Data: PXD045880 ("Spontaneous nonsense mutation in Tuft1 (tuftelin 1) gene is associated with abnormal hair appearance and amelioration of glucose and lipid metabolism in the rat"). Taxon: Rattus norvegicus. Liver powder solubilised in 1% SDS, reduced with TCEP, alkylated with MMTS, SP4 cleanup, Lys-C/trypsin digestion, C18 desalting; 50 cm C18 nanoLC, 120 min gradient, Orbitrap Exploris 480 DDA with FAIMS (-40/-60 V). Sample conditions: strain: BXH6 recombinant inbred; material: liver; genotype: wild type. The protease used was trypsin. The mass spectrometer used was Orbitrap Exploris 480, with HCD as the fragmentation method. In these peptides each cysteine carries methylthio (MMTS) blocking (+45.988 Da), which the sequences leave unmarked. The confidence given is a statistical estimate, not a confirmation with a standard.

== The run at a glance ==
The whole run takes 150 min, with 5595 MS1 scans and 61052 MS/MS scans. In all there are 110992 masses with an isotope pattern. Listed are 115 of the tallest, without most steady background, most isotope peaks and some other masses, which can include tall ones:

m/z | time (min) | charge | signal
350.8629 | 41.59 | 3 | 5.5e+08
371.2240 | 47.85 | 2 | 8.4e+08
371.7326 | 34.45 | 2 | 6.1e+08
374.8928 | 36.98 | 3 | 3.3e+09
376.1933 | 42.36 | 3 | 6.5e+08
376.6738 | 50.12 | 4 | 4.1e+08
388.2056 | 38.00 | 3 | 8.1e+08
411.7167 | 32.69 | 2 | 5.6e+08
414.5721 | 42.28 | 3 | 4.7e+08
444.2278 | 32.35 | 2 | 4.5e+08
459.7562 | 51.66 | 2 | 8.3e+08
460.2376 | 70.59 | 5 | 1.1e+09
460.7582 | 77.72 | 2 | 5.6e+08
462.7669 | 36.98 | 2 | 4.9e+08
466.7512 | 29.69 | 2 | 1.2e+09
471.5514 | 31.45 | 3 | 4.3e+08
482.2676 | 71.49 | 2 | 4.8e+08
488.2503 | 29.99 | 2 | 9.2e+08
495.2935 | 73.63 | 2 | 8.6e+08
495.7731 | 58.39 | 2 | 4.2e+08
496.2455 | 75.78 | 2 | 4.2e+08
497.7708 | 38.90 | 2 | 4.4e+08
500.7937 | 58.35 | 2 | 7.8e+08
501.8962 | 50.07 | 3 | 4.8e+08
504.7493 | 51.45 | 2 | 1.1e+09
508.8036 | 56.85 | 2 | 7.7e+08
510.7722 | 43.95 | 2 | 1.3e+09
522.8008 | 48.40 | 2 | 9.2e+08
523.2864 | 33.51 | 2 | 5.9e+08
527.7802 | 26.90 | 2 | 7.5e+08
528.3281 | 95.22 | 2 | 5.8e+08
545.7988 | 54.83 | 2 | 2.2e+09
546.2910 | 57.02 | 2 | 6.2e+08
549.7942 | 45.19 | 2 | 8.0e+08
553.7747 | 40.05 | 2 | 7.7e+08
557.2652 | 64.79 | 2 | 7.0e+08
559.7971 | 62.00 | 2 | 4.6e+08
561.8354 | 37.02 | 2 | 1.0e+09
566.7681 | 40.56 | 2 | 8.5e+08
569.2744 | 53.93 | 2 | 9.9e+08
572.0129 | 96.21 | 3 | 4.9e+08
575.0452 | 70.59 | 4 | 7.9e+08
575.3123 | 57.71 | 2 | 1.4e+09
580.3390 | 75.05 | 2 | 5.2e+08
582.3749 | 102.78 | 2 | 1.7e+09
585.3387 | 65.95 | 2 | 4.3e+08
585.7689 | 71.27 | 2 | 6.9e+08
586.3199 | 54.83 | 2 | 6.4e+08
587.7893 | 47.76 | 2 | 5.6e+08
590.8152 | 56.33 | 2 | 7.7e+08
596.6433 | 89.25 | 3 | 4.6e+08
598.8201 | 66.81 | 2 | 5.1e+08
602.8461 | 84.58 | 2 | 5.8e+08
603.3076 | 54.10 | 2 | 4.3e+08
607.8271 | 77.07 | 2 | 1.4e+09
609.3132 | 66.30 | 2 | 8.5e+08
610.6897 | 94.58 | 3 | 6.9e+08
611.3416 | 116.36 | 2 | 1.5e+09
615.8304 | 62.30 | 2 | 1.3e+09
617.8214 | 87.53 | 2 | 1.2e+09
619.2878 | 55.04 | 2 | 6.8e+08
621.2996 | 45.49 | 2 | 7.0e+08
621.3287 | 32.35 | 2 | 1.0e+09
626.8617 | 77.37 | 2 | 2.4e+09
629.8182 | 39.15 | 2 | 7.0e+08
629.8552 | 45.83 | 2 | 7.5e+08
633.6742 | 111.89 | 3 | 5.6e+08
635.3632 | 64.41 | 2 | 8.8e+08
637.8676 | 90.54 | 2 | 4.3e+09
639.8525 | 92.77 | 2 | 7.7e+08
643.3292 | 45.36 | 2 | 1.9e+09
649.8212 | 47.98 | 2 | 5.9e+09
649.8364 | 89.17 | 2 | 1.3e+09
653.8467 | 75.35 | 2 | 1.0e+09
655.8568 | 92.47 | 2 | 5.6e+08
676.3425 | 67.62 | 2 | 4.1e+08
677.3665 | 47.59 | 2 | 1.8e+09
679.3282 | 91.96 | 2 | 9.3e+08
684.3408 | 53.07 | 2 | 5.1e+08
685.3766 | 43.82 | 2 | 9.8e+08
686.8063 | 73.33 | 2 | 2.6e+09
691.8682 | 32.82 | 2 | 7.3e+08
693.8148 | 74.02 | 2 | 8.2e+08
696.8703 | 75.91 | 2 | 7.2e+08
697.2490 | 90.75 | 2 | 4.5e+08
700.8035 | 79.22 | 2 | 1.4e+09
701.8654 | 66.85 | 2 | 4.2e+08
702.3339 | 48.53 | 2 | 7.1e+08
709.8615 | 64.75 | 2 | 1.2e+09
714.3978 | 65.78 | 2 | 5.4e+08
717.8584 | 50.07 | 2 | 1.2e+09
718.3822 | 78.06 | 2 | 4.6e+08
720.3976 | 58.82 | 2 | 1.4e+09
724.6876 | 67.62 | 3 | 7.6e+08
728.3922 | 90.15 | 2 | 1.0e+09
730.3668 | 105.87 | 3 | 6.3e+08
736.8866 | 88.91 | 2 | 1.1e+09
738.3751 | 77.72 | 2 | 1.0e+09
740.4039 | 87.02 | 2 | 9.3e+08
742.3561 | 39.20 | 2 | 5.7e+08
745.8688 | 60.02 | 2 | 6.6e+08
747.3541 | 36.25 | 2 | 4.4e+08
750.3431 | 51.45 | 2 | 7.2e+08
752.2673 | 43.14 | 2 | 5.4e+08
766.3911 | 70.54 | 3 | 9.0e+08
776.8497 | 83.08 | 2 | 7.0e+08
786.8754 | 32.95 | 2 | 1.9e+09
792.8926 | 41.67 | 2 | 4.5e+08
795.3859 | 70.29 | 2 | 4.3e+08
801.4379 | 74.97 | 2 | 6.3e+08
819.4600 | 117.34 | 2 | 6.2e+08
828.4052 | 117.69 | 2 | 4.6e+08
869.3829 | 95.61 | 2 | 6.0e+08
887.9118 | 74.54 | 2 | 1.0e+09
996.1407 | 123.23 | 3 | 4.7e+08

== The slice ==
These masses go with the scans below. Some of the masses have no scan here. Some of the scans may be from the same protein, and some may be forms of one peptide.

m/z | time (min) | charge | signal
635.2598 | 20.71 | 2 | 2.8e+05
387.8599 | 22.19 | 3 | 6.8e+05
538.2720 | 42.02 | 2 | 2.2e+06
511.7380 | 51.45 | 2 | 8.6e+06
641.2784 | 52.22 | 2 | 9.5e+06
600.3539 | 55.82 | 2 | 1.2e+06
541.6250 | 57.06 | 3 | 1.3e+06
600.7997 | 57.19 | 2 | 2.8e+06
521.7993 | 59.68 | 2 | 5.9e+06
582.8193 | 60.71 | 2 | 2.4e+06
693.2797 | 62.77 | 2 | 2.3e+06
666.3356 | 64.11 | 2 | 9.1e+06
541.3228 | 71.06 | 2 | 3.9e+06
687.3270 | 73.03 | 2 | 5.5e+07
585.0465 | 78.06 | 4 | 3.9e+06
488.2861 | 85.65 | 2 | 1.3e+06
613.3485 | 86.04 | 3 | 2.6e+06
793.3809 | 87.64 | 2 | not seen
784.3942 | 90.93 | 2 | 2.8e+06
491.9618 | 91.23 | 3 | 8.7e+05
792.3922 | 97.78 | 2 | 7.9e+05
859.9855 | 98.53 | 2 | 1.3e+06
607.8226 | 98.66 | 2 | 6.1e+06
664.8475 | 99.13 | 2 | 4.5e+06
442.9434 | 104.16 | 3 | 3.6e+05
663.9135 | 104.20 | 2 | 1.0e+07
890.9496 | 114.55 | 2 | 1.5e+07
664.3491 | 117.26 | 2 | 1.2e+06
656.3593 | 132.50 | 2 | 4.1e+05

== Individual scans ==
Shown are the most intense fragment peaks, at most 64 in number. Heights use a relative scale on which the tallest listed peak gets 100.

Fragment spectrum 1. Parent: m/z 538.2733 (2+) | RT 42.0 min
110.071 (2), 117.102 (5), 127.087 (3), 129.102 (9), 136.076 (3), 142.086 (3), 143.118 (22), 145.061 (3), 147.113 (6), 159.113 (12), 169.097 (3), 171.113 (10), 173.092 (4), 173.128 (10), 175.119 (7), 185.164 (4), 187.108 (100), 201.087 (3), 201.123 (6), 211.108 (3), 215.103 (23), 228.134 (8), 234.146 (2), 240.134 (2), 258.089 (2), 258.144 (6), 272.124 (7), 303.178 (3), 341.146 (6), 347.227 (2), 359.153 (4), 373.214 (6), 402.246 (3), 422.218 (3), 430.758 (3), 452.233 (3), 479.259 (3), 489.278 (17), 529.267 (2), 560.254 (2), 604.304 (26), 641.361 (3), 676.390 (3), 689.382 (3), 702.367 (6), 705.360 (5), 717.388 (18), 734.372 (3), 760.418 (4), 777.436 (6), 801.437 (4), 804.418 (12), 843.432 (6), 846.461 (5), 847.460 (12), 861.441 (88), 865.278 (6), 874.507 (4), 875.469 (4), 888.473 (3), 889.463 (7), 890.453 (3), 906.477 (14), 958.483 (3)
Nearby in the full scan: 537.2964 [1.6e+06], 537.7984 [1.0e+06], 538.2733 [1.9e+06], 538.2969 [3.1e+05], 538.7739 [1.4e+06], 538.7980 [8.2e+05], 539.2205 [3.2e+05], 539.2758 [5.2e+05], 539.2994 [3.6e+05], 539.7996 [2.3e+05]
Leading candidate: DVGSLDSVQR
ID confidence: 99%
From: Epiplakin 1 (Eppk1, A0A8I6AHY5)
Peak annotations: {"145.061": "int. GS", "173.128": "int. SL-CO", "175.119": "y1", "187.108": "a2", "201.123": "int. SL", "215.103": "b2", "228.134": "int. VQ", "240.134": "int. GSL-H2O", "258.144": "int. GSL", "272.124": "b3", "303.178": "y2", "341.146": "b4-H2O", "359.153": "b4", "402.246": "y3", "422.218": "y8-H2O^2", "489.278": "y4", "529.267": "parent-H2O^2", "604.304": "y5", "717.388": "y6", "804.418": "y7", "843.432": "y8-H2O", "861.441": "y8"}

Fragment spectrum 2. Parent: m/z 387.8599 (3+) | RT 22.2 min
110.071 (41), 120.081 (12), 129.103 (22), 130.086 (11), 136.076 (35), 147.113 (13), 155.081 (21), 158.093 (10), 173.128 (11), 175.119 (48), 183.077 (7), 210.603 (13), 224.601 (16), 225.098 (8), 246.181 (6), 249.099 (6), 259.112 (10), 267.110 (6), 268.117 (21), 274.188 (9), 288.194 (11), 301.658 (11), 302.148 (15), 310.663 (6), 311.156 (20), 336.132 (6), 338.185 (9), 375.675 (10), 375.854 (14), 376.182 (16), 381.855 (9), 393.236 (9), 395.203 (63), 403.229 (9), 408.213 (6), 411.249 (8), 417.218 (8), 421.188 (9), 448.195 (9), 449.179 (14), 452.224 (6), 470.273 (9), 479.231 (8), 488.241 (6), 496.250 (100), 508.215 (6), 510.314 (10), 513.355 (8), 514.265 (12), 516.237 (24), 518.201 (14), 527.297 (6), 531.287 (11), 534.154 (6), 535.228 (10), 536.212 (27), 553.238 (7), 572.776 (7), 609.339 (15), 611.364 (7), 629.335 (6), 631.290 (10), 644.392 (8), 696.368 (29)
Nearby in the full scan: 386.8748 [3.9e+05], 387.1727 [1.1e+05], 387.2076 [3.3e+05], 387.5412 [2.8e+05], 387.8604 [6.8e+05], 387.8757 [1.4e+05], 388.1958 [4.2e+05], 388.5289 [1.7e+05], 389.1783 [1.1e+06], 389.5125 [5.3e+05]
Leading candidate: QAEHSITGYR
ID confidence: 99%
From: Epiplakin 1 (Eppk1, A0A8I6AHY5)
Peak annotations: {"110.071": "immonium H", "136.076": "immonium Y", "158.093": "y1-NH3", "175.119": "y1", "183.077": "b2-NH3", "224.601": "b4-H2O^2", "225.098": "int. HS", "249.099": "int. EH-H2O", "267.110": "int. EH", "268.117": "b5-H2O^2", "338.185": "y2", "375.675": "b7-NH3^2", "381.855": "parent-H2O^3", "395.203": "y3", "408.213": "y7-H2O^2", "417.218": "y7^2", "448.195": "b4-H2O", "449.179": "b4-NH3", "479.231": "y4-NH3", "496.250": "y4", "535.228": "b5-H2O", "536.212": "b5-NH3", "553.238": "b5", "609.339": "y5", "696.368": "y6"}

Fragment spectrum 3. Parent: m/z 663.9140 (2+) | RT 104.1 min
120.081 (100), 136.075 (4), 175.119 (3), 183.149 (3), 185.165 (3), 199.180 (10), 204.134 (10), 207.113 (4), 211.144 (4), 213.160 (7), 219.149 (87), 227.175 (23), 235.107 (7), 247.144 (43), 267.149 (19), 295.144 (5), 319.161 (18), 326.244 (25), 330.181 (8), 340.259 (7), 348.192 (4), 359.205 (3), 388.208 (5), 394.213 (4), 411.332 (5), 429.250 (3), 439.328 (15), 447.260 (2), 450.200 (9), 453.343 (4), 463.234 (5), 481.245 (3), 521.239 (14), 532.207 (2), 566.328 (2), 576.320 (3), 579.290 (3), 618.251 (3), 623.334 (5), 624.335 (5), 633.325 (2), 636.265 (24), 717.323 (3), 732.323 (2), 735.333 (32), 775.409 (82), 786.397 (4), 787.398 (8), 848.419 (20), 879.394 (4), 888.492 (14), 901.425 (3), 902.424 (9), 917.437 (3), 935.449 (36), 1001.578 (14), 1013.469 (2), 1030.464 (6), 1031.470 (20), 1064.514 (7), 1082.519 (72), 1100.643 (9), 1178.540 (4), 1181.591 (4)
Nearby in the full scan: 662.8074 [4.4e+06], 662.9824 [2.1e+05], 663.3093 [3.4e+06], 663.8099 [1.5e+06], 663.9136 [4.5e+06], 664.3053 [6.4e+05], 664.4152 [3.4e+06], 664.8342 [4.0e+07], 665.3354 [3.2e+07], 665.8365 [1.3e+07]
Leading candidate: LLVLLPVGYPSR
ID confidence: 99%
From: Iodotyrosine deiodinase 1 (Iyd, Q5BK17)
Peak annotations: {"136.075": "immonium Y", "175.119": "y1", "199.180": "a2", "227.175": "b2", "326.244": "b3", "359.205": "y3", "388.208": "y7^2", "411.332": "a4", "439.328": "b4", "579.290": "y5", "775.409": "y7", "888.492": "y8", "1001.578": "y9", "1100.643": "y10"}

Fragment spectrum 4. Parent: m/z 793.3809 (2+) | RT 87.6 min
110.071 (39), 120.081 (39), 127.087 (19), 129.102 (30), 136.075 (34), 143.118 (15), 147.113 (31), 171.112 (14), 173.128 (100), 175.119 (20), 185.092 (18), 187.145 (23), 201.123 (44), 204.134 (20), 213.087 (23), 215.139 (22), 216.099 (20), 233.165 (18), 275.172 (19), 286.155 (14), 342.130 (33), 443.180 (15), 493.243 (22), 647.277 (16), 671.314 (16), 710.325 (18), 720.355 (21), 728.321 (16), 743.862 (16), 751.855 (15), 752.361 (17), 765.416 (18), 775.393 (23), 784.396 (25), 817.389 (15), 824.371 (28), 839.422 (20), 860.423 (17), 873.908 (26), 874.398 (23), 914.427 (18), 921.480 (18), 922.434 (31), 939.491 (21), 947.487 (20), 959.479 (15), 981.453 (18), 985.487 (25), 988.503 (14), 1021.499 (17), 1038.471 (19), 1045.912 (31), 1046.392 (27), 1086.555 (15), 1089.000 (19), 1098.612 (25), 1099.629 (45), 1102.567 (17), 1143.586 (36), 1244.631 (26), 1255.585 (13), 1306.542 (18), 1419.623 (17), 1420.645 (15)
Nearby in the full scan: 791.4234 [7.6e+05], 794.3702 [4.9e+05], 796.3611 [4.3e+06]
Leading candidate: DPETGFYM(+15.99)LQLAGK
ID confidence: 99%
From: Epiplakin 1 (Eppk1, A0A8I6AHY5)
Peak annotations: {"120.081": "immonium F", "129.102": "y1-H2O", "136.075": "immonium Y", "147.113": "y1", "185.092": "a2", "204.134": "y2", "213.087": "b2", "275.172": "y3", "342.130": "b3", "443.180": "b4", "939.491": "y8", "1086.555": "y9", "1143.586": "y10", "1244.631": "y11"}

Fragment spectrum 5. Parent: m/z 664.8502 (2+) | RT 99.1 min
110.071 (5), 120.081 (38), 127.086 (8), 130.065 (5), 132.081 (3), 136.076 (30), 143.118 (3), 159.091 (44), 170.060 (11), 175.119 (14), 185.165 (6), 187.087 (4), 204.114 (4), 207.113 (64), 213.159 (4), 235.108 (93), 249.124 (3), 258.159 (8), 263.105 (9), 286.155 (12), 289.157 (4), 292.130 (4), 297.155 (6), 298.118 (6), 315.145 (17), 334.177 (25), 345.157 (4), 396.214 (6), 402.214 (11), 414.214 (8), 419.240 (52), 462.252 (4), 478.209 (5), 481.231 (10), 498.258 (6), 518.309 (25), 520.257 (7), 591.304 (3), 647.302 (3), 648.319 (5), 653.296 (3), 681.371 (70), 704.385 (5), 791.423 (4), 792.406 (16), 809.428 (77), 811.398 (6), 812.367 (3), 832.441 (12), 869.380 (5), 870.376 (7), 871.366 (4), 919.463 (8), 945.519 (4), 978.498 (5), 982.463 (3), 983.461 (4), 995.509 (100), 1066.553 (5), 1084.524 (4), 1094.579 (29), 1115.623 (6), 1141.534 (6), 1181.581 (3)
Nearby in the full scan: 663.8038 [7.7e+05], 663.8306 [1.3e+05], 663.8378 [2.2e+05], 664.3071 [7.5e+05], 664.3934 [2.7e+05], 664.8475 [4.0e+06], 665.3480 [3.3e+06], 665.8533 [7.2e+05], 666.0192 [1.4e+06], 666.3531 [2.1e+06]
Leading candidate: AYVWQYVPFR
ID confidence: 90%
From: Dehydrogenase/reductase SDR family member 7-like (LOC120093108, M0R4N4)
Peak annotations: {"120.081": "immonium F", "136.076": "immonium Y", "159.091": "immonium W", "175.119": "y1", "207.113": "a2", "235.108": "b2", "258.159": "int. VW-CO", "286.155": "int. VW", "292.130": "int. QY", "315.145": "int. WQ", "334.177": "b3", "402.214": "y3-NH3", "414.214": "int. VWQ", "419.240": "y3", "478.209": "int. WQY", "498.258": "y7^2", "518.309": "y4", "520.257": "b4", "648.319": "b5", "681.371": "y5", "792.406": "y6-NH3", "809.428": "y6", "995.509": "y7", "1094.579": "y8"}

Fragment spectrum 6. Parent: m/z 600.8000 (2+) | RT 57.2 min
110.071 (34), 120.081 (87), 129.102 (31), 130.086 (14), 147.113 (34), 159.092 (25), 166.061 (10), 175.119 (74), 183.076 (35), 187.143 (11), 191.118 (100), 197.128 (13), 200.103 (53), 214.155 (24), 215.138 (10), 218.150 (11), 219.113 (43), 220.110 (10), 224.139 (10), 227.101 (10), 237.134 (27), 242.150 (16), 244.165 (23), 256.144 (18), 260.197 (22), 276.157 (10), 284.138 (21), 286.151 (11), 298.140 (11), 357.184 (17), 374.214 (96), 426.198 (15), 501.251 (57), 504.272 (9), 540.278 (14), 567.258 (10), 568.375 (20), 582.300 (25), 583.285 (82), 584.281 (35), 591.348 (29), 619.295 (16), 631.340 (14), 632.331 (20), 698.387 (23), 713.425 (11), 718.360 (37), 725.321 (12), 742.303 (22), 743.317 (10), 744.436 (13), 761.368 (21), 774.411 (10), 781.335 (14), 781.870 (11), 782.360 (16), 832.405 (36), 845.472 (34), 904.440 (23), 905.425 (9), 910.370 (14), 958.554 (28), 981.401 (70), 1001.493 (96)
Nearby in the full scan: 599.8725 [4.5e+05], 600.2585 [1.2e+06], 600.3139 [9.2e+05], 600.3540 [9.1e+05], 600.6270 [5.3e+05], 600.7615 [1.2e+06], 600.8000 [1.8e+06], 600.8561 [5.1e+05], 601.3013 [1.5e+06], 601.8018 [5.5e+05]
Leading candidate: AQPWVDEDLK
ID confidence: 99%
From: Iodotyrosine deiodinase 1 (Iyd, Q5BK17)
Peak annotations: {"129.102": "y1-H2O", "130.086": "y1-NH3", "147.113": "y1", "159.092": "immonium W", "183.076": "b2-NH3", "200.103": "b2", "260.197": "y2", "501.251": "y8^2", "582.300": "b5", "619.295": "y5", "718.360": "y6", "742.303": "int. PWVDED", "904.440": "y7", "1001.493": "y8"}

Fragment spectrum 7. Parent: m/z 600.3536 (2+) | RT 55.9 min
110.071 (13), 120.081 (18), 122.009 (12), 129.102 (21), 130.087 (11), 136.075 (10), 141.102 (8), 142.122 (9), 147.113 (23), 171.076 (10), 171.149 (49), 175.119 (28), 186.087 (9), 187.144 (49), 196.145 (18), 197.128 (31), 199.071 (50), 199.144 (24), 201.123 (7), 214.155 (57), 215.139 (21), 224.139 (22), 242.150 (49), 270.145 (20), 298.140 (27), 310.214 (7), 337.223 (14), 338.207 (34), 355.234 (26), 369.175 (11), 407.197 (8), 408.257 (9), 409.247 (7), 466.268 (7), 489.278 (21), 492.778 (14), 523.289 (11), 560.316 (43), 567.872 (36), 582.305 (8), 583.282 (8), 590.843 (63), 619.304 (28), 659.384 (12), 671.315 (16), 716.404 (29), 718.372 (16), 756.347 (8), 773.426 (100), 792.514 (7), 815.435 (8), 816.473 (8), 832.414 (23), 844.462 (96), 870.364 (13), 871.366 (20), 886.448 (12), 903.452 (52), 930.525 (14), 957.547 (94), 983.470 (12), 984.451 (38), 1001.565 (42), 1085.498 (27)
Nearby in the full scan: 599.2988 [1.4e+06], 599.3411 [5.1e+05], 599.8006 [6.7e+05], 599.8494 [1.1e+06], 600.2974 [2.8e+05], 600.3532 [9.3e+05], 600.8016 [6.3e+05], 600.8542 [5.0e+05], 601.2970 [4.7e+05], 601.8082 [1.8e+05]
Leading candidate: QLLAGGVAGAVSR via the M+1 peak
ID confidence: 90%
Peak annotations: {"175.119": "y1", "186.087": "int. AGG", "214.155": "a2", "224.139": "b2-H2O", "242.150": "b2", "337.223": "b3-H2O", "338.207": "b3-NH3", "355.234": "b3", "408.257": "b4-H2O", "409.247": "b4-NH3", "466.268": "b5-NH3", "489.278": "y5", "523.289": "b6-NH3", "560.316": "y6", "590.843": "parent-H2O^2", "659.384": "y7", "716.404": "y8", "773.426": "y9", "844.462": "y10", "957.547": "y11"}

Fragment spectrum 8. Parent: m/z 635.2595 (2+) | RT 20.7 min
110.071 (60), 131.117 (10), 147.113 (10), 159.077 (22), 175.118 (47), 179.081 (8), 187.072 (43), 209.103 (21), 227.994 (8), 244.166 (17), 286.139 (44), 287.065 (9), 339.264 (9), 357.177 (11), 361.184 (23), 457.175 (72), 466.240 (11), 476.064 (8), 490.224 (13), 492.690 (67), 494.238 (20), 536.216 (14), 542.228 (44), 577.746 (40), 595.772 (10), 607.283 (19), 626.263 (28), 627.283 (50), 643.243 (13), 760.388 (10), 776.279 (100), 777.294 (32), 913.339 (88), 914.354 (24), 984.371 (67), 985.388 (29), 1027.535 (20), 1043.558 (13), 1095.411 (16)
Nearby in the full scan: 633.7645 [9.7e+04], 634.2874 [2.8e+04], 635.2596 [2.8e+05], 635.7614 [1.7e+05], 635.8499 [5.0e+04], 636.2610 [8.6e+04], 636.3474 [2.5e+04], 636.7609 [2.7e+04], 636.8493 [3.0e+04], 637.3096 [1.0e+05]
Leading candidate: DAVAHCHEADR
ID confidence: 99%
From: E3 SUMO-protein ligase RanBP2 (Ranbp2, A0A8I5YC36)
Peak annotations: {"110.071": "immonium H", "159.077": "a2", "175.118": "y1", "187.072": "b2", "209.103": "int. AH", "286.139": "b3", "287.065": "int. HC", "357.177": "b4", "361.184": "y3", "457.175": "y7^2", "466.240": "a5", "490.224": "y4", "492.690": "y8^2", "494.238": "b5", "542.228": "y9^2", "577.746": "y10^2", "626.263": "parent-H2O^2", "627.283": "y5", "643.243": "b6", "776.279": "y6", "913.339": "y7", "984.371": "y8", "1095.411": "b10"}

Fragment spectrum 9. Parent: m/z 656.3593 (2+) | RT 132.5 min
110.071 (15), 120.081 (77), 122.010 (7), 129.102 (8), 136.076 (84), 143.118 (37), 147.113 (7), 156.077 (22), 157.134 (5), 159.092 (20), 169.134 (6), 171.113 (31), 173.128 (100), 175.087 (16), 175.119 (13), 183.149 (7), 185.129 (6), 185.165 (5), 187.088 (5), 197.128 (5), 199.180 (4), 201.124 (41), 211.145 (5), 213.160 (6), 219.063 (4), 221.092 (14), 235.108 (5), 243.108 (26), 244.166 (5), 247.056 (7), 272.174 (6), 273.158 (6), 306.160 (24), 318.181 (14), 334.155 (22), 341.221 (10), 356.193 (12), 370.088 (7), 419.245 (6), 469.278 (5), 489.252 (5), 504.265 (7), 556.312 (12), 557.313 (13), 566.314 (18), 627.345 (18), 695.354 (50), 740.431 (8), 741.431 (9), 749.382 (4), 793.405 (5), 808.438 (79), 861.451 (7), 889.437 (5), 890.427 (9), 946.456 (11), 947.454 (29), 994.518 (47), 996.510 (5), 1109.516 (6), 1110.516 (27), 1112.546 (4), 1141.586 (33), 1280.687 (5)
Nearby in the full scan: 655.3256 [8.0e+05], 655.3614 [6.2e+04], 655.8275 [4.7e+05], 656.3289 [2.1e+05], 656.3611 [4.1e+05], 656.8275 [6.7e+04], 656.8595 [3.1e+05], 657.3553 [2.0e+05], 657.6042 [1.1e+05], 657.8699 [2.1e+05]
Leading candidate: AVFWIEFIMR
ID confidence: 90%
From: UDP-glucuronosyltransferase 2B2 (Ugt2b, P08541)
Peak annotations: {"120.081": "immonium F", "143.118": "a2", "159.092": "immonium W", "171.113": "b2", "175.119": "y1", "306.160": "y2", "318.181": "b3", "334.155": "int. FW", "419.245": "y3", "489.252": "y7-NH3^2", "504.265": "b4", "566.314": "y4", "695.354": "y5", "808.438": "y6", "994.518": "y7", "1141.586": "y8"}

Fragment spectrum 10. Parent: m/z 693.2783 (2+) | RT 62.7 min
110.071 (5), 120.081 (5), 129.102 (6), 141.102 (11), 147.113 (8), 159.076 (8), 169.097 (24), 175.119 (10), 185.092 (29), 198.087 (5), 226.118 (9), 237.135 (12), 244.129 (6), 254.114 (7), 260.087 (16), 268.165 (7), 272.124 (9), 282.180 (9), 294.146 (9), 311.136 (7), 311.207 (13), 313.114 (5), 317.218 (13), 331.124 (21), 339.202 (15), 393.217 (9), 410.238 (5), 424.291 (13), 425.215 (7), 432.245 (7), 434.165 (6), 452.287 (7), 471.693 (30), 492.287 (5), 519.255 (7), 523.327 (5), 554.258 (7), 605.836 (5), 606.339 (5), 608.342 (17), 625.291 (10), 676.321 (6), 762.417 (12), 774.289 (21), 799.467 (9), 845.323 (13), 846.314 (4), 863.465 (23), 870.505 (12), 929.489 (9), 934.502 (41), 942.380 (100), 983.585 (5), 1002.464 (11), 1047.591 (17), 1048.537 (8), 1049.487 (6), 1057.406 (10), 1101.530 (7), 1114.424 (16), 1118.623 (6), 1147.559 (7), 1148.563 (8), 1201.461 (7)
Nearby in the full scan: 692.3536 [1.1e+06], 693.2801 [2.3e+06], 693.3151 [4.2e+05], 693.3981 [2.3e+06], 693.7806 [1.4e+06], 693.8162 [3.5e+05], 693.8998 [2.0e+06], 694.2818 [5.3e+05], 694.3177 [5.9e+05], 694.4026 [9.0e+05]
Leading candidate: (+42.01)-AASGDPACAESYR
ID confidence: 99%
From: Adenylosuccinate lyase (Adsl, A6HSY1)
Peak annotations: {"175.119": "y1", "185.092": "b2", "244.129": "a3", "254.114": "b3-H2O", "260.087": "int. SGD", "272.124": "b3", "311.136": "b4-H2O", "331.124": "int. ASGD", "425.215": "y3", "471.693": "y8^2", "554.258": "y4", "625.291": "y5", "774.289": "y6", "845.323": "y7", "942.380": "y8", "1057.406": "y9", "1114.424": "y10", "1201.461": "y11"}
Likely interfering peptide: LGPALATGNVVVM(+15.99)K [z=2] - y1 147.113, b3 268.165, y2 294.146, b4 339.202, y3 393.217, b5 452.287, y4 492.287, b6 523.327, y7 762.417, y8 863.465, y9 934.502, y10 1047.591, y11 1118.623

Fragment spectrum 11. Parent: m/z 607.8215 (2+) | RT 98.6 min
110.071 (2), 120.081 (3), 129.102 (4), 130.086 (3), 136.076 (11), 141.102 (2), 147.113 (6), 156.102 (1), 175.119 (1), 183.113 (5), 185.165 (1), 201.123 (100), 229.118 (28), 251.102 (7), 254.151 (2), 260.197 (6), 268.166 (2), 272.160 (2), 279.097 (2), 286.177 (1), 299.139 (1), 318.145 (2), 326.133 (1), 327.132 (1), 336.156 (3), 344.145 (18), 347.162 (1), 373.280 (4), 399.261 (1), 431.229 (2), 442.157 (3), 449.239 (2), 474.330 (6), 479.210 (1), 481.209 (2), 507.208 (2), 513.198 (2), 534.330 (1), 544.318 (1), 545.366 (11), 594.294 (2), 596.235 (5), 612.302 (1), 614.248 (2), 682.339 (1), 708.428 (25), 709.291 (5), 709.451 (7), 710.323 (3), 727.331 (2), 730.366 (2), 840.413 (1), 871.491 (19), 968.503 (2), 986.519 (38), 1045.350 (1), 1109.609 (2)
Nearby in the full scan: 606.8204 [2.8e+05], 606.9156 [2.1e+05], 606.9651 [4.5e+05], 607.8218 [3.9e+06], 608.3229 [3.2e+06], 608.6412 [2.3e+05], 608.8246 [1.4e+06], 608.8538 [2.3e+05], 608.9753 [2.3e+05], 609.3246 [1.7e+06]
Leading candidate: DLDYYATLLK
ID confidence: 99%
From: AP-1 complex subunit beta-1 (Ap1b1, P52303)
Peak annotations: {"129.102": "y1-H2O", "130.086": "y1-NH3", "136.076": "immonium Y", "147.113": "y1", "201.123": "a2", "229.118": "b2", "251.102": "int. DY-CO", "260.197": "y2", "268.166": "int. ATL-H2O", "279.097": "int. DY", "286.177": "int. ATL", "299.139": "int. YY-CO", "318.145": "int. YAT-H2O", "326.133": "b3-H2O", "327.132": "int. YY", "336.156": "int. YAT", "344.145": "b3", "373.280": "y3", "399.261": "int. ATLL", "449.239": "int. YATL", "474.330": "y4", "479.210": "a4", "507.208": "b4", "513.198": "int. DYYA", "545.366": "y5", "708.428": "y6", "871.491": "y7", "968.503": "y8-H2O", "986.519": "y8"}

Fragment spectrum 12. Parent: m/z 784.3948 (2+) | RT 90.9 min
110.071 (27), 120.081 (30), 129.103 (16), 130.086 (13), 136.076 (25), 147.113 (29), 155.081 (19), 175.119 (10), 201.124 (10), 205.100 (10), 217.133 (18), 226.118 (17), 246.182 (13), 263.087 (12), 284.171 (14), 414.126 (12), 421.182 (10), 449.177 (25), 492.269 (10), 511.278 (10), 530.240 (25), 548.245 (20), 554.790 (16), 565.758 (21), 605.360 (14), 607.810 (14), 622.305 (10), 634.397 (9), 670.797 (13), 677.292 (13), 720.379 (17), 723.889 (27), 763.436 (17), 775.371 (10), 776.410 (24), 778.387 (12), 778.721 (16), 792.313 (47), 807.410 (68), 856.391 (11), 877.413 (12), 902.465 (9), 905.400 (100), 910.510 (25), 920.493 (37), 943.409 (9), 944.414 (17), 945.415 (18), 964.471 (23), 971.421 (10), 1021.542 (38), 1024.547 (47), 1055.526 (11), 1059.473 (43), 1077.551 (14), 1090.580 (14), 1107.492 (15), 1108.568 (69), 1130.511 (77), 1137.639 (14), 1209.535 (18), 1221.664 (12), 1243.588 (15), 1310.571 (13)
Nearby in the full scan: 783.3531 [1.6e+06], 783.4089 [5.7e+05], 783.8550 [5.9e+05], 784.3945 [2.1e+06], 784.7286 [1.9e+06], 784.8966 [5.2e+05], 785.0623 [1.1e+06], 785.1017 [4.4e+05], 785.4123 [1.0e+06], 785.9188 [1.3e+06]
Leading candidate: SDGGNLNFEFQIVK
ID confidence: 99%
From: E3 SUMO-protein ligase RanBP2 (Ranbp2, A0A8I5YC36)
Peak annotations: {"120.081": "immonium F", "129.103": "y1-H2O", "130.086": "y1-NH3", "147.113": "y1", "246.182": "y2", "414.126": "b5-NH3", "634.397": "y5", "763.436": "y6", "910.510": "y7", "1024.547": "y8", "1137.639": "y9", "1209.535": "b11"}

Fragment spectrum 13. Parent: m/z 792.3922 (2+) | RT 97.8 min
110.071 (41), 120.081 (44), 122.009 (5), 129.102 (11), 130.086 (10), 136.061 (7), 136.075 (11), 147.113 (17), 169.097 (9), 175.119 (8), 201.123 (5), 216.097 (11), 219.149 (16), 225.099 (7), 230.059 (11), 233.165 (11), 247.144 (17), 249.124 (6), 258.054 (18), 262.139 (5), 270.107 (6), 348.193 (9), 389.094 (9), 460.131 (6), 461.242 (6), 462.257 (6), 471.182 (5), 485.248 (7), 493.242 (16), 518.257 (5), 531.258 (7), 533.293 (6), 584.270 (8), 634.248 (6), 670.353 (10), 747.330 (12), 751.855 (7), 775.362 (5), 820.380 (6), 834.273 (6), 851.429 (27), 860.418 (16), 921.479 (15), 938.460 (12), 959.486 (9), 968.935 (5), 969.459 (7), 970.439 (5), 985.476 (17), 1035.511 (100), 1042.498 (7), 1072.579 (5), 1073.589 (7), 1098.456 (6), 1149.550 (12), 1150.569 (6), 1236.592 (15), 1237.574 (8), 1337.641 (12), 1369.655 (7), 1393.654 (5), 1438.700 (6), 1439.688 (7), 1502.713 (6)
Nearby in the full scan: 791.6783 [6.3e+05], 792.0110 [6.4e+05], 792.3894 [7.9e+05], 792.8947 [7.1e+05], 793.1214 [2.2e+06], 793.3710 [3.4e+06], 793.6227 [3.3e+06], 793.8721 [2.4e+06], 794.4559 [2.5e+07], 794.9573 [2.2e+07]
Leading candidate: VFTSNPSPAVLCFR
ID confidence: 99%
From: F-BAR domain only protein 2 (Fcho2, D3ZYR1)
Peak annotations: {"120.081": "immonium F", "169.097": "int. PA", "175.119": "y1", "219.149": "a2", "247.144": "b2", "249.124": "int. FT", "348.193": "b3", "471.182": "y3", "518.257": "y9^2", "531.258": "b5-H2O", "584.270": "y4", "851.429": "y7", "938.460": "y8", "1035.511": "y9", "1149.550": "y10", "1236.592": "y11", "1337.641": "y12"}

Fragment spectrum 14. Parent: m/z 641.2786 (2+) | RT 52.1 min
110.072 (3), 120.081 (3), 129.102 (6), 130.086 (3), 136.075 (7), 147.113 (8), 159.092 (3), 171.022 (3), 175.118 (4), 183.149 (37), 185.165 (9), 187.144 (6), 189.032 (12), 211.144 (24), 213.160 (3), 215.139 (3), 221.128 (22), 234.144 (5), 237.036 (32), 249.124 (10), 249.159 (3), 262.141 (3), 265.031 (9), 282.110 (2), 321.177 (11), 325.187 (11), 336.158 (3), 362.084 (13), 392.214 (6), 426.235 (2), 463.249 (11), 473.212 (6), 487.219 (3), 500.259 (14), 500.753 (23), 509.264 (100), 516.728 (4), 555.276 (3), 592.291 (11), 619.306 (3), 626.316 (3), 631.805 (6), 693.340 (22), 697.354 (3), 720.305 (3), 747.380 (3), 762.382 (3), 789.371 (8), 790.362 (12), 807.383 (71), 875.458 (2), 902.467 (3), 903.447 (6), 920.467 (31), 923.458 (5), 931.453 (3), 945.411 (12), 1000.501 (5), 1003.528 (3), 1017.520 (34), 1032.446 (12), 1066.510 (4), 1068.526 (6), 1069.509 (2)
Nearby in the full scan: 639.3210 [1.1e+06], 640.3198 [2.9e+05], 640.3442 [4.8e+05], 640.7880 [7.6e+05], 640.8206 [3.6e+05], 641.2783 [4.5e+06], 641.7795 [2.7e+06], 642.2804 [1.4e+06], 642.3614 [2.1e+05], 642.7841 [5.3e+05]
Leading candidate: DCPLNTEAASSK
ID confidence: 99%
From: AP-1 complex subunit beta-1 (Ap1b1, P52303)
Peak annotations: {"129.102": "y1-H2O", "130.086": "y1-NH3", "147.113": "y1", "183.149": "int. PL-CO", "211.144": "int. PL", "234.144": "y2", "237.036": "a2", "265.031": "b2", "321.177": "y3", "325.187": "int. PLN", "362.084": "b3", "392.214": "y4", "426.235": "int. PLNT", "463.249": "y5", "500.259": "y10-H2O^2", "500.753": "y10-NH3^2", "509.264": "y10^2", "555.276": "int. PLNTE", "592.291": "y6", "626.316": "int. PLNTEA", "693.340": "y7", "789.371": "y8-H2O", "790.362": "y8-NH3", "807.383": "y8", "903.447": "y9-NH3", "920.467": "y9", "1000.501": "y10-NH3", "1017.520": "y10"}
Likely interfering peptide: TFSPQDLDDDK [z=2] - b2 249.124, y2 262.141, b3 336.158, y6 720.305, y8 945.411, y9 1032.446

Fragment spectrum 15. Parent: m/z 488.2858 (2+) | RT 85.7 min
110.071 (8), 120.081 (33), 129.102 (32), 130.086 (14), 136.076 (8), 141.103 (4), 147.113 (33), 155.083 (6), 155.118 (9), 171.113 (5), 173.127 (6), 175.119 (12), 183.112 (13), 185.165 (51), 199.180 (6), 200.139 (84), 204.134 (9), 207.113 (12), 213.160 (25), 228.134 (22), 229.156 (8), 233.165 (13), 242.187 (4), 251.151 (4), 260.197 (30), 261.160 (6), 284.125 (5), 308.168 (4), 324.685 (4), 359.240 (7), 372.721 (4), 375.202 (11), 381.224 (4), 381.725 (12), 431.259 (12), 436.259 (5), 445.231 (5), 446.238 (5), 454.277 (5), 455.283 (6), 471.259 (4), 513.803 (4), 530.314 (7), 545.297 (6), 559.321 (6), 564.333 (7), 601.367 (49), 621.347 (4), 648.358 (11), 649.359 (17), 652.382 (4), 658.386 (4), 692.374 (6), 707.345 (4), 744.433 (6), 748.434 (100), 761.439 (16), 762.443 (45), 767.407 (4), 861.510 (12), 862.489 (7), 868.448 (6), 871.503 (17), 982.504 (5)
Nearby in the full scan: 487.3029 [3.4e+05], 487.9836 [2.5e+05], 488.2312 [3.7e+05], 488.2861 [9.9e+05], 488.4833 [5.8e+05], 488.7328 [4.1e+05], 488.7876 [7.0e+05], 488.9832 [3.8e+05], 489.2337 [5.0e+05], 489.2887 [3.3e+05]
Leading candidate: NLFLEALR
ID confidence: 90%
From: Apoptosis-associated speck-like protein containing a CARD (Pycard, Q8CHK8)
Peak annotations: {"120.081": "immonium F", "175.119": "y1", "200.139": "a2", "228.134": "b2", "359.240": "y3", "375.202": "b3", "431.259": "y7^2", "471.259": "b4-NH3", "601.367": "y5", "748.434": "y6", "861.510": "y7"}

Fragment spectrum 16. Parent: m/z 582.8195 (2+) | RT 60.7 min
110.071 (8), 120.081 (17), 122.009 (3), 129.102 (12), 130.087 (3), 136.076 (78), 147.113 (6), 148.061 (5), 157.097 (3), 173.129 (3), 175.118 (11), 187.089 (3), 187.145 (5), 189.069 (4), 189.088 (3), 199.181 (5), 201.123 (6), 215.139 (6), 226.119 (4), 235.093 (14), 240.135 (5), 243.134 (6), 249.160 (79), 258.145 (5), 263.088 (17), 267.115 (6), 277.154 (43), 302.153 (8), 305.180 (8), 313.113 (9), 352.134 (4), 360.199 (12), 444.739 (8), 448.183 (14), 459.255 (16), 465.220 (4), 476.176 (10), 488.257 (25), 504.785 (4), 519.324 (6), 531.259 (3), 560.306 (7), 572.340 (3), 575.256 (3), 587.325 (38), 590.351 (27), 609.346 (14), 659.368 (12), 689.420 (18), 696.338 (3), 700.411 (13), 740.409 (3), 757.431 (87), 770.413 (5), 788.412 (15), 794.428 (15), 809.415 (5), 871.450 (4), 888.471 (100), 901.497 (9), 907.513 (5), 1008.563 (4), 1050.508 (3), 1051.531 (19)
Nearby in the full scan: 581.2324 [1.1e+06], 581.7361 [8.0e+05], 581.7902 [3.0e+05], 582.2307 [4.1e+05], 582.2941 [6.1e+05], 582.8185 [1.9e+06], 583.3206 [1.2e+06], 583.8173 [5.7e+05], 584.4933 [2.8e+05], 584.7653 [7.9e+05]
Leading candidate: LYMGLVQGQR
ID confidence: 90%
From: Metabolism of cobalamin associated A (Mmaa, A0ABK0LT57)
Peak annotations: {"136.076": "immonium Y", "175.118": "y1", "189.069": "int. MG", "249.160": "a2", "277.154": "b2", "302.153": "int. MGL", "352.134": "int. YMG", "360.199": "y3", "444.739": "y8^2", "465.220": "b4", "488.257": "y4", "587.325": "y5", "700.411": "y6", "740.409": "y7-NH3", "757.431": "y7", "871.450": "y8-NH3", "888.471": "y8", "1051.531": "y9"}

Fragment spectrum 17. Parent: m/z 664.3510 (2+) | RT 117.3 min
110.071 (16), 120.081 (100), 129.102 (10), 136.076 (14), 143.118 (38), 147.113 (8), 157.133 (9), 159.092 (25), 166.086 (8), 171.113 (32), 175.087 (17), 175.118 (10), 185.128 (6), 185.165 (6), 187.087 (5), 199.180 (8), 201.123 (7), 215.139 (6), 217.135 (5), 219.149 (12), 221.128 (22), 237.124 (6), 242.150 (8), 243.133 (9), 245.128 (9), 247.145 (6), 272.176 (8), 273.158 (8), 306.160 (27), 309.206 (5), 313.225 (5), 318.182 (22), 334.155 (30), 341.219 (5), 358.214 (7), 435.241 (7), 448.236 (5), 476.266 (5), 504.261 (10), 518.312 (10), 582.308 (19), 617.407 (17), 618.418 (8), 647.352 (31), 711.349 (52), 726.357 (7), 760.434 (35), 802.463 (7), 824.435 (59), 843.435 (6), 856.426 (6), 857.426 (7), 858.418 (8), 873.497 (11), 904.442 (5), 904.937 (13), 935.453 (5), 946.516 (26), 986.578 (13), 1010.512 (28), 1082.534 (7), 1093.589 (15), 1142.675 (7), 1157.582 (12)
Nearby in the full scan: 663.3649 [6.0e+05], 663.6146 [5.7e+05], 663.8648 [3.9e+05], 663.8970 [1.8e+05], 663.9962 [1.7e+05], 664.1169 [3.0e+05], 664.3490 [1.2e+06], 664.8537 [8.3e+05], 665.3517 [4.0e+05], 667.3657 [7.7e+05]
Relative to scan 9, the neutral mass is about 15.98 Da heavier. Shared peaks include scan 9's b2, b3, b4 and y1. Moved by the same mass: scan 9's y4 to 582.308, y5 to 711.349, y6 to 824.435, y7 to 1010.512, y8 to 1157.582.
Leading candidate: AVFWIEFIM(+15.99)R
ID confidence: 99%
From: UDP-glucuronosyltransferase 2B2 (Ugt2b, P08541)
Peak annotations: {"120.081": "immonium F", "143.118": "a2", "159.092": "immonium W", "171.113": "b2", "175.118": "y1", "215.139": "int. IE-CO", "219.149": "int. VF-CO", "243.133": "int. IE", "247.145": "int. VF", "306.160": "int. FW-CO", "318.182": "b3", "334.155": "int. FW", "435.241": "y3", "476.266": "a4", "504.261": "b4", "518.312": "y4-CH4SO", "582.308": "y4", "647.352": "y5-CH4SO", "711.349": "y5", "760.434": "y6-CH4SO", "824.435": "y6", "946.516": "y7-CH4SO", "1010.512": "y7", "1093.589": "y8-CH4SO", "1157.582": "y8"}

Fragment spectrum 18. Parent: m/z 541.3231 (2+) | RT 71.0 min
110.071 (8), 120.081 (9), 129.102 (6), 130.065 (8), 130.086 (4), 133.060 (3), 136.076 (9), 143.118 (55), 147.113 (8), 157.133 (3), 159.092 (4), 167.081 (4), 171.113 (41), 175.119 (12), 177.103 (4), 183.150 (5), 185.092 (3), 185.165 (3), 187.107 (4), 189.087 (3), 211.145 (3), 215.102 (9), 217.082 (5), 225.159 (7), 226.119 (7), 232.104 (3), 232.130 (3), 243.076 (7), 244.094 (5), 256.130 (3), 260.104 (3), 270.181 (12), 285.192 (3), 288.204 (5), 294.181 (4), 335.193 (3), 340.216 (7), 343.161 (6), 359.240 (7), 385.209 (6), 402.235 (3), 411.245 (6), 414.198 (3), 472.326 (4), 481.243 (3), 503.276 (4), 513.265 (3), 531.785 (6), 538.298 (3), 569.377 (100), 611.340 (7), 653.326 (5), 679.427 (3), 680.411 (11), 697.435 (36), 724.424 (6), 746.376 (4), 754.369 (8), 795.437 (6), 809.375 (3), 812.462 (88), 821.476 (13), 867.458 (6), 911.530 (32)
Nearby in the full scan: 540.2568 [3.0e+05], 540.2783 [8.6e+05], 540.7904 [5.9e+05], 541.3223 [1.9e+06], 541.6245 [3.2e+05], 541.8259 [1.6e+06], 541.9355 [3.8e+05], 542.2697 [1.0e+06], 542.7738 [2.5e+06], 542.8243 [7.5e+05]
Leading candidate: GLVDQPLALR
ID confidence: 99%
From: Epiplakin 1 (Eppk1, A0A8I6AHY5)
Peak annotations: {"143.118": "a2", "171.113": "b2", "175.119": "y1", "183.150": "int. PL-CO", "187.107": "int. VD-CO", "211.145": "int. PL", "215.102": "int. VD", "226.119": "int. QP", "244.094": "int. DQ", "270.181": "b3", "285.192": "y5^2", "288.204": "y2", "343.161": "int. VDQ", "359.240": "y3", "385.209": "b4", "472.326": "y4", "513.265": "b5", "569.377": "y5", "680.411": "y6-NH3", "697.435": "y6", "795.437": "y7-NH3", "812.462": "y7", "911.530": "y8"}

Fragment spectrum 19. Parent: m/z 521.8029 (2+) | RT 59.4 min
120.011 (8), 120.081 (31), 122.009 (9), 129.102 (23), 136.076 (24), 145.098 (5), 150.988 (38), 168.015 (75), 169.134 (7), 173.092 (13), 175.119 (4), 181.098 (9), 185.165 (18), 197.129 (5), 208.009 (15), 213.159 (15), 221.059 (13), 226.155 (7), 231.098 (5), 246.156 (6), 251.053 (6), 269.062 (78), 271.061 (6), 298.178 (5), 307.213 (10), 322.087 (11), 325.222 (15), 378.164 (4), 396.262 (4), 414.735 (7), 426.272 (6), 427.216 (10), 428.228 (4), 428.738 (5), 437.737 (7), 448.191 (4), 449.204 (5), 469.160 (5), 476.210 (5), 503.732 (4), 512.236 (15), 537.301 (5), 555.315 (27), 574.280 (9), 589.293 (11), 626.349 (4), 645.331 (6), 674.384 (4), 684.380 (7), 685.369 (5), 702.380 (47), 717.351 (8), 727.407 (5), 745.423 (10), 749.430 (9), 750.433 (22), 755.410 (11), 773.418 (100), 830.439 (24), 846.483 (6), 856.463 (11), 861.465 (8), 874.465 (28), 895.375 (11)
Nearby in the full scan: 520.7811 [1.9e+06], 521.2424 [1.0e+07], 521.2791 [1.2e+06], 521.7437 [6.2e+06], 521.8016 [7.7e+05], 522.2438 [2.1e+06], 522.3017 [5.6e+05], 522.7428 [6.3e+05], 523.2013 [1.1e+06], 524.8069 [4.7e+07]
Leading candidate: LVGREEALR
ID confidence: 65%
From: Epiplakin 1 (Eppk1, A0A8I6AHY5), if the peptide is right
Peak annotations: {"175.119": "y1", "185.165": "a2", "213.159": "b2", "555.315": "b5", "684.380": "b6", "727.407": "a7", "755.410": "b7", "773.418": "y6", "830.439": "y7"}

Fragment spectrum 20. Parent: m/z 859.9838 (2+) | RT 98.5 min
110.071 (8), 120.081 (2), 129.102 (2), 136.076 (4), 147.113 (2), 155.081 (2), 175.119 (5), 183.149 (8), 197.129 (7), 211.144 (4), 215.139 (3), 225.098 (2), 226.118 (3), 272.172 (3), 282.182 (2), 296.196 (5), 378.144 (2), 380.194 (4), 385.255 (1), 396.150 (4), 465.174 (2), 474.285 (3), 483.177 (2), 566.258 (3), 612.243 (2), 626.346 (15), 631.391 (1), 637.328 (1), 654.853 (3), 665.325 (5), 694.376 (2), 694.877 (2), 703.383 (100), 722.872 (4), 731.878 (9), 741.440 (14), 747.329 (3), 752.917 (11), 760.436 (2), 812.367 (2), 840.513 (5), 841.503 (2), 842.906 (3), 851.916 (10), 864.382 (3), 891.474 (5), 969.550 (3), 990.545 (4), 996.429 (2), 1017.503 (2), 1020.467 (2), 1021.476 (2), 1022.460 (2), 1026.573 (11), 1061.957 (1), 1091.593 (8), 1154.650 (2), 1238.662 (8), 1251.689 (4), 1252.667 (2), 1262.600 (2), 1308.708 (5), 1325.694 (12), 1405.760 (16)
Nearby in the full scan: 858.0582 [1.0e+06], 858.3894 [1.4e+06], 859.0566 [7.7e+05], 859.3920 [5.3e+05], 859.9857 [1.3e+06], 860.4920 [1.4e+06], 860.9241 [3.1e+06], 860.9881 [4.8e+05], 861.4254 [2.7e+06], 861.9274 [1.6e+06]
Leading candidate: ITVPGPQGEVPAVWLR
ID confidence: 99%
From: Epiplakin 1 (Eppk1, A0A8I6AHY5)
Peak annotations: {"155.081": "int. PG", "175.119": "y1", "197.129": "b2-H2O", "215.139": "b2", "226.118": "int. PQ", "296.196": "b3-H2O", "380.194": "int. PGPQ", "474.285": "y3", "566.258": "int. PGPQGE", "626.346": "y11^2", "654.853": "y12^2", "694.376": "y13-H2O^2", "694.877": "y13-H2O^2 iso1", "703.383": "y13^2", "741.440": "y6", "752.917": "y14^2", "840.513": "y7", "969.550": "y8", "1026.573": "y9", "1251.689": "y11", "1308.708": "y12", "1405.760": "y13"}

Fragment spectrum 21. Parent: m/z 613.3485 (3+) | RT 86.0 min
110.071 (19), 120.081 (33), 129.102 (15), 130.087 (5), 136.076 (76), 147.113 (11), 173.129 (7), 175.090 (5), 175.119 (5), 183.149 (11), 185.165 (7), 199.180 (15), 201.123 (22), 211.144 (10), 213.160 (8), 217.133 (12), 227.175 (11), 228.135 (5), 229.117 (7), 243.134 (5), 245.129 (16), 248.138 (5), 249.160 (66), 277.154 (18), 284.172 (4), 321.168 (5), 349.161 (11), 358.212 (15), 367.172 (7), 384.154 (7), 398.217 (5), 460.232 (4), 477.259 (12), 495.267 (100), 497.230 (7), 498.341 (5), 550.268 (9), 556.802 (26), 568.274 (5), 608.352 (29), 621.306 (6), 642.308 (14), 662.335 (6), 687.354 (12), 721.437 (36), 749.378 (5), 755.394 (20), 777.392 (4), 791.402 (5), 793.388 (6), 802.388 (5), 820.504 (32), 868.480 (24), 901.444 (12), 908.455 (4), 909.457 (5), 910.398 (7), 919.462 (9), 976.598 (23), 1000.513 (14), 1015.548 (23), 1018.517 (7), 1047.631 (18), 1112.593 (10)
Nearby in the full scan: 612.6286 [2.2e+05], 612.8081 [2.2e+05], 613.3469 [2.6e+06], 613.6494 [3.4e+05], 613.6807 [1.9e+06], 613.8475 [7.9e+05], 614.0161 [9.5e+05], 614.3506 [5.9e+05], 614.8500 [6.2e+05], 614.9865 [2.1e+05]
Leading candidate: YLEGTGGLAGVVLLPGGHK
ID confidence: 99%
From: Epiplakin 1 (Eppk1, A0A8I6AHY5)
Peak annotations: {"110.071": "immonium H", "129.102": "y1-H2O", "130.087": "y1-NH3", "136.076": "immonium Y", "147.113": "y1", "183.149": "int. LP-CO", "185.165": "int. VL-CO", "199.180": "int. LL-CO", "211.144": "int. LP", "213.160": "int. VL", "227.175": "int. LL", "228.135": "int. GGL", "243.134": "int. LE", "248.138": "y5^2", "249.160": "a2", "277.154": "b2", "284.172": "y2", "349.161": "int. PGGH", "398.217": "y4", "495.267": "y5", "608.352": "y6", "721.437": "y7", "791.402": "b8", "820.504": "y8", "901.444": "b10-H2O", "919.462": "b10", "976.598": "y10", "1000.513": "b11-H2O", "1018.517": "b11", "1047.631": "y11"}

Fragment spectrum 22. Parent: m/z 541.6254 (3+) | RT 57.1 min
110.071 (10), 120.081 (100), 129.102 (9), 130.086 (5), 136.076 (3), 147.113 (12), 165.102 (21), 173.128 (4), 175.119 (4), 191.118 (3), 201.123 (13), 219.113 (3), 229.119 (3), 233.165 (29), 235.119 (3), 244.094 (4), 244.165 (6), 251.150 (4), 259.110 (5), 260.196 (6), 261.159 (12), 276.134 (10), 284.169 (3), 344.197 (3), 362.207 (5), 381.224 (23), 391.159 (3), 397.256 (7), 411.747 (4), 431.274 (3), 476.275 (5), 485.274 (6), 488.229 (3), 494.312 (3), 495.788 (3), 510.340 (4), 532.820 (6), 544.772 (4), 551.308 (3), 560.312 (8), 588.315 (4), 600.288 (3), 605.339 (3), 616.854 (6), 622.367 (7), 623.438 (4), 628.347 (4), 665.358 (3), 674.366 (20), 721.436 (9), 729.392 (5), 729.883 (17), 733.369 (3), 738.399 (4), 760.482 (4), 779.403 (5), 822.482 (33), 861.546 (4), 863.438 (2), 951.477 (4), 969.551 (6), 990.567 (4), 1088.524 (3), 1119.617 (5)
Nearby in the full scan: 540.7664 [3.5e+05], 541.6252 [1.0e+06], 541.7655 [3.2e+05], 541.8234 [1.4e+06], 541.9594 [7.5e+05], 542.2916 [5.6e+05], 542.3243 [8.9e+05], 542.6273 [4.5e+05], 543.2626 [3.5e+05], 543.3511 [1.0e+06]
Leading candidate: FQDIEETHLIHIK
ID confidence: 99%
From: F-BAR domain only protein 2 (Fcho2, D3ZYR1)
Peak annotations: {"110.071": "immonium H", "120.081": "immonium F", "129.102": "y1-H2O", "130.086": "y1-NH3", "147.113": "y1", "201.123": "int. DI-CO", "229.119": "int. DI", "244.094": "int. QD", "251.150": "int. HL", "259.110": "b2-NH3", "260.196": "y2", "276.134": "b2", "391.159": "b3", "397.256": "y3", "431.274": "y7^2", "495.788": "y8^2", "510.340": "y4", "551.308": "y9-H2O^2", "560.312": "y9^2", "616.854": "y10^2", "665.358": "y11-H2O^2", "674.366": "y11^2", "729.392": "y12-H2O^2", "738.399": "y12^2", "760.482": "y6", "990.567": "y8", "1119.617": "y9"}
Likely interfering peptide: LFTVQIPHK [z=2] - b2 261.159, b3 362.207, y3 381.224, y4 494.312, y5 622.367, y6 721.436, y7 822.482, y8 969.551

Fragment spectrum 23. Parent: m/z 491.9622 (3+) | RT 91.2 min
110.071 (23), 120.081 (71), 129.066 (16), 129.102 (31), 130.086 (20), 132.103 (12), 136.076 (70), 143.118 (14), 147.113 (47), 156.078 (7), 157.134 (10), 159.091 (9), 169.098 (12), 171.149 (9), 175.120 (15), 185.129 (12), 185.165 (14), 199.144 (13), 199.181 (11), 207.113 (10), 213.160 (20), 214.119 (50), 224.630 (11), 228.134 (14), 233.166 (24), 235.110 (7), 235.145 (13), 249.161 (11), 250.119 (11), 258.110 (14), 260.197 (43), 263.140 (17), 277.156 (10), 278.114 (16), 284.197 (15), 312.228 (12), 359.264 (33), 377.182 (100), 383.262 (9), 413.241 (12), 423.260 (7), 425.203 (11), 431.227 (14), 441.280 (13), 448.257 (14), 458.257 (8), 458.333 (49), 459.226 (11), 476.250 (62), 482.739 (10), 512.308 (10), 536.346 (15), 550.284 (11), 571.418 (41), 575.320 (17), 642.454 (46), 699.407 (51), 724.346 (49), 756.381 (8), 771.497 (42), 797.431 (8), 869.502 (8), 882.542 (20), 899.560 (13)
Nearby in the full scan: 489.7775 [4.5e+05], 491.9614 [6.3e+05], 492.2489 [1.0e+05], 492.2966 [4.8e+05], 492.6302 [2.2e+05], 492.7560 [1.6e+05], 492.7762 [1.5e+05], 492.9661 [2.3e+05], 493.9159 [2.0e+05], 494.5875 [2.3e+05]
Leading candidate: VNYVVQEAIVVIK
ID confidence: 99%
From: AP-1 complex subunit beta-1 (Ap1b1, P52303)
Peak annotations: {"129.102": "y1-H2O", "130.086": "y1-NH3", "136.076": "immonium Y", "147.113": "y1", "157.134": "int. AI-CO", "171.149": "int. VV-CO", "185.129": "int. AI", "185.165": "int. IV-CO", "199.144": "int. VV", "213.160": "int. IV", "214.119": "b2", "228.134": "int. VQ", "235.145": "int. YV-CO", "250.119": "int. NY-CO", "258.110": "int. QE", "260.197": "y2", "263.140": "int. YV", "278.114": "int. NY", "284.197": "int. AIV", "312.228": "int. IVV", "359.264": "y3", "377.182": "b3", "413.241": "int. EAIV", "441.280": "y8-H2O^2", "448.257": "a4", "458.333": "y4", "459.226": "b4-NH3", "476.250": "b4", "571.418": "y5", "575.320": "b5", "642.454": "y6", "771.497": "y7", "899.560": "y8"}

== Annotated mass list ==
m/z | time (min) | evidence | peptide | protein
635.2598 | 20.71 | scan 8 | DAVAHCHEADR | Ranbp2
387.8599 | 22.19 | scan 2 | QAEHSITGYR | Eppk1
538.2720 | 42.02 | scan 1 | DVGSLDSVQR | Eppk1
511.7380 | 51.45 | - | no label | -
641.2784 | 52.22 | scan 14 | DCPLNTEAASSK | Ap1b1
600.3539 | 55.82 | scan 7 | QLLAGGVAGAVSR via the M+1 peak | -
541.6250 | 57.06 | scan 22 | FQDIEETHLIHIK | Fcho2
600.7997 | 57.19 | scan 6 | AQPWVDEDLK | Iyd
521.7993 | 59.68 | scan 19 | LVGREEALR (uncertain) | Eppk1, if the peptide is right
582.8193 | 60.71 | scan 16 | LYMGLVQGQR | Mmaa
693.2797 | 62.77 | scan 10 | (+42.01)-AASGDPACAESYR | Adsl
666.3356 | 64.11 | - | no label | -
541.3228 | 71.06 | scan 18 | GLVDQPLALR | Eppk1
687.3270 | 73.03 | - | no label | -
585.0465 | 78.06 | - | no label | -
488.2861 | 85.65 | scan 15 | NLFLEALR | Pycard
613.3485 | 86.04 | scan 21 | YLEGTGGLAGVVLLPGGHK | Eppk1
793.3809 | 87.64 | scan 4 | DPETGFYM(+15.99)LQLAGK | Eppk1
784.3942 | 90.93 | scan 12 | SDGGNLNFEFQIVK | Ranbp2
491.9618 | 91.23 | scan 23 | VNYVVQEAIVVIK | Ap1b1
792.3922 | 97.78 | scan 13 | VFTSNPSPAVLCFR | Fcho2
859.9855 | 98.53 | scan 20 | ITVPGPQGEVPAVWLR | Eppk1
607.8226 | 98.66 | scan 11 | DLDYYATLLK | Ap1b1
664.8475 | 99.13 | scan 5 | AYVWQYVPFR | Dehydrogenase/reductase SDR family member 7-like (M0R4N4)
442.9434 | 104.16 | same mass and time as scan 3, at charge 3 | LLVLLPVGYPSR | Iyd
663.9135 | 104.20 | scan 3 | LLVLLPVGYPSR | Iyd
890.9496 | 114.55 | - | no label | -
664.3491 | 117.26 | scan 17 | AVFWIEFIM(+15.99)R | Ugt2b
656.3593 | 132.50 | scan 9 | AVFWIEFIMR | Ugt2b

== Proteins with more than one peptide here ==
- Scans 1, 2, 4, 18, 20 and 21: 6 peptides of Epiplakin 1 (Eppk1, A0A8I6AHY5). These scans cover residues 287-305, 391-400, 603-612, 1011-1020, 1202-1217 and 2415-2428 of its 4488 residues. Scan 19 may belong here too.
- Scans 3 and 6: 2 peptides of Iodotyrosine deiodinase 1 (Iyd, Q5BK17). These scans cover residues 36-45 and 255-266 of its 285 residues.
- Scans 8 and 12: 2 peptides of E3 SUMO-protein ligase RanBP2 (Ranbp2, A0A8I5YC36). These scans cover residues 183-193 and 1331-1344 of its 3114 residues.
- Scans 11, 14 and 23: 3 peptides of AP-1 complex subunit beta-1 (Ap1b1, P52303). These scans cover residues 273-282, 403-415 and 868-879 of its 949 residues.
- Scans 13 and 22: 2 peptides of F-BAR domain only protein 2 (Fcho2, D3ZYR1). These scans cover residues 202-214 and 583-596 of its 809 residues.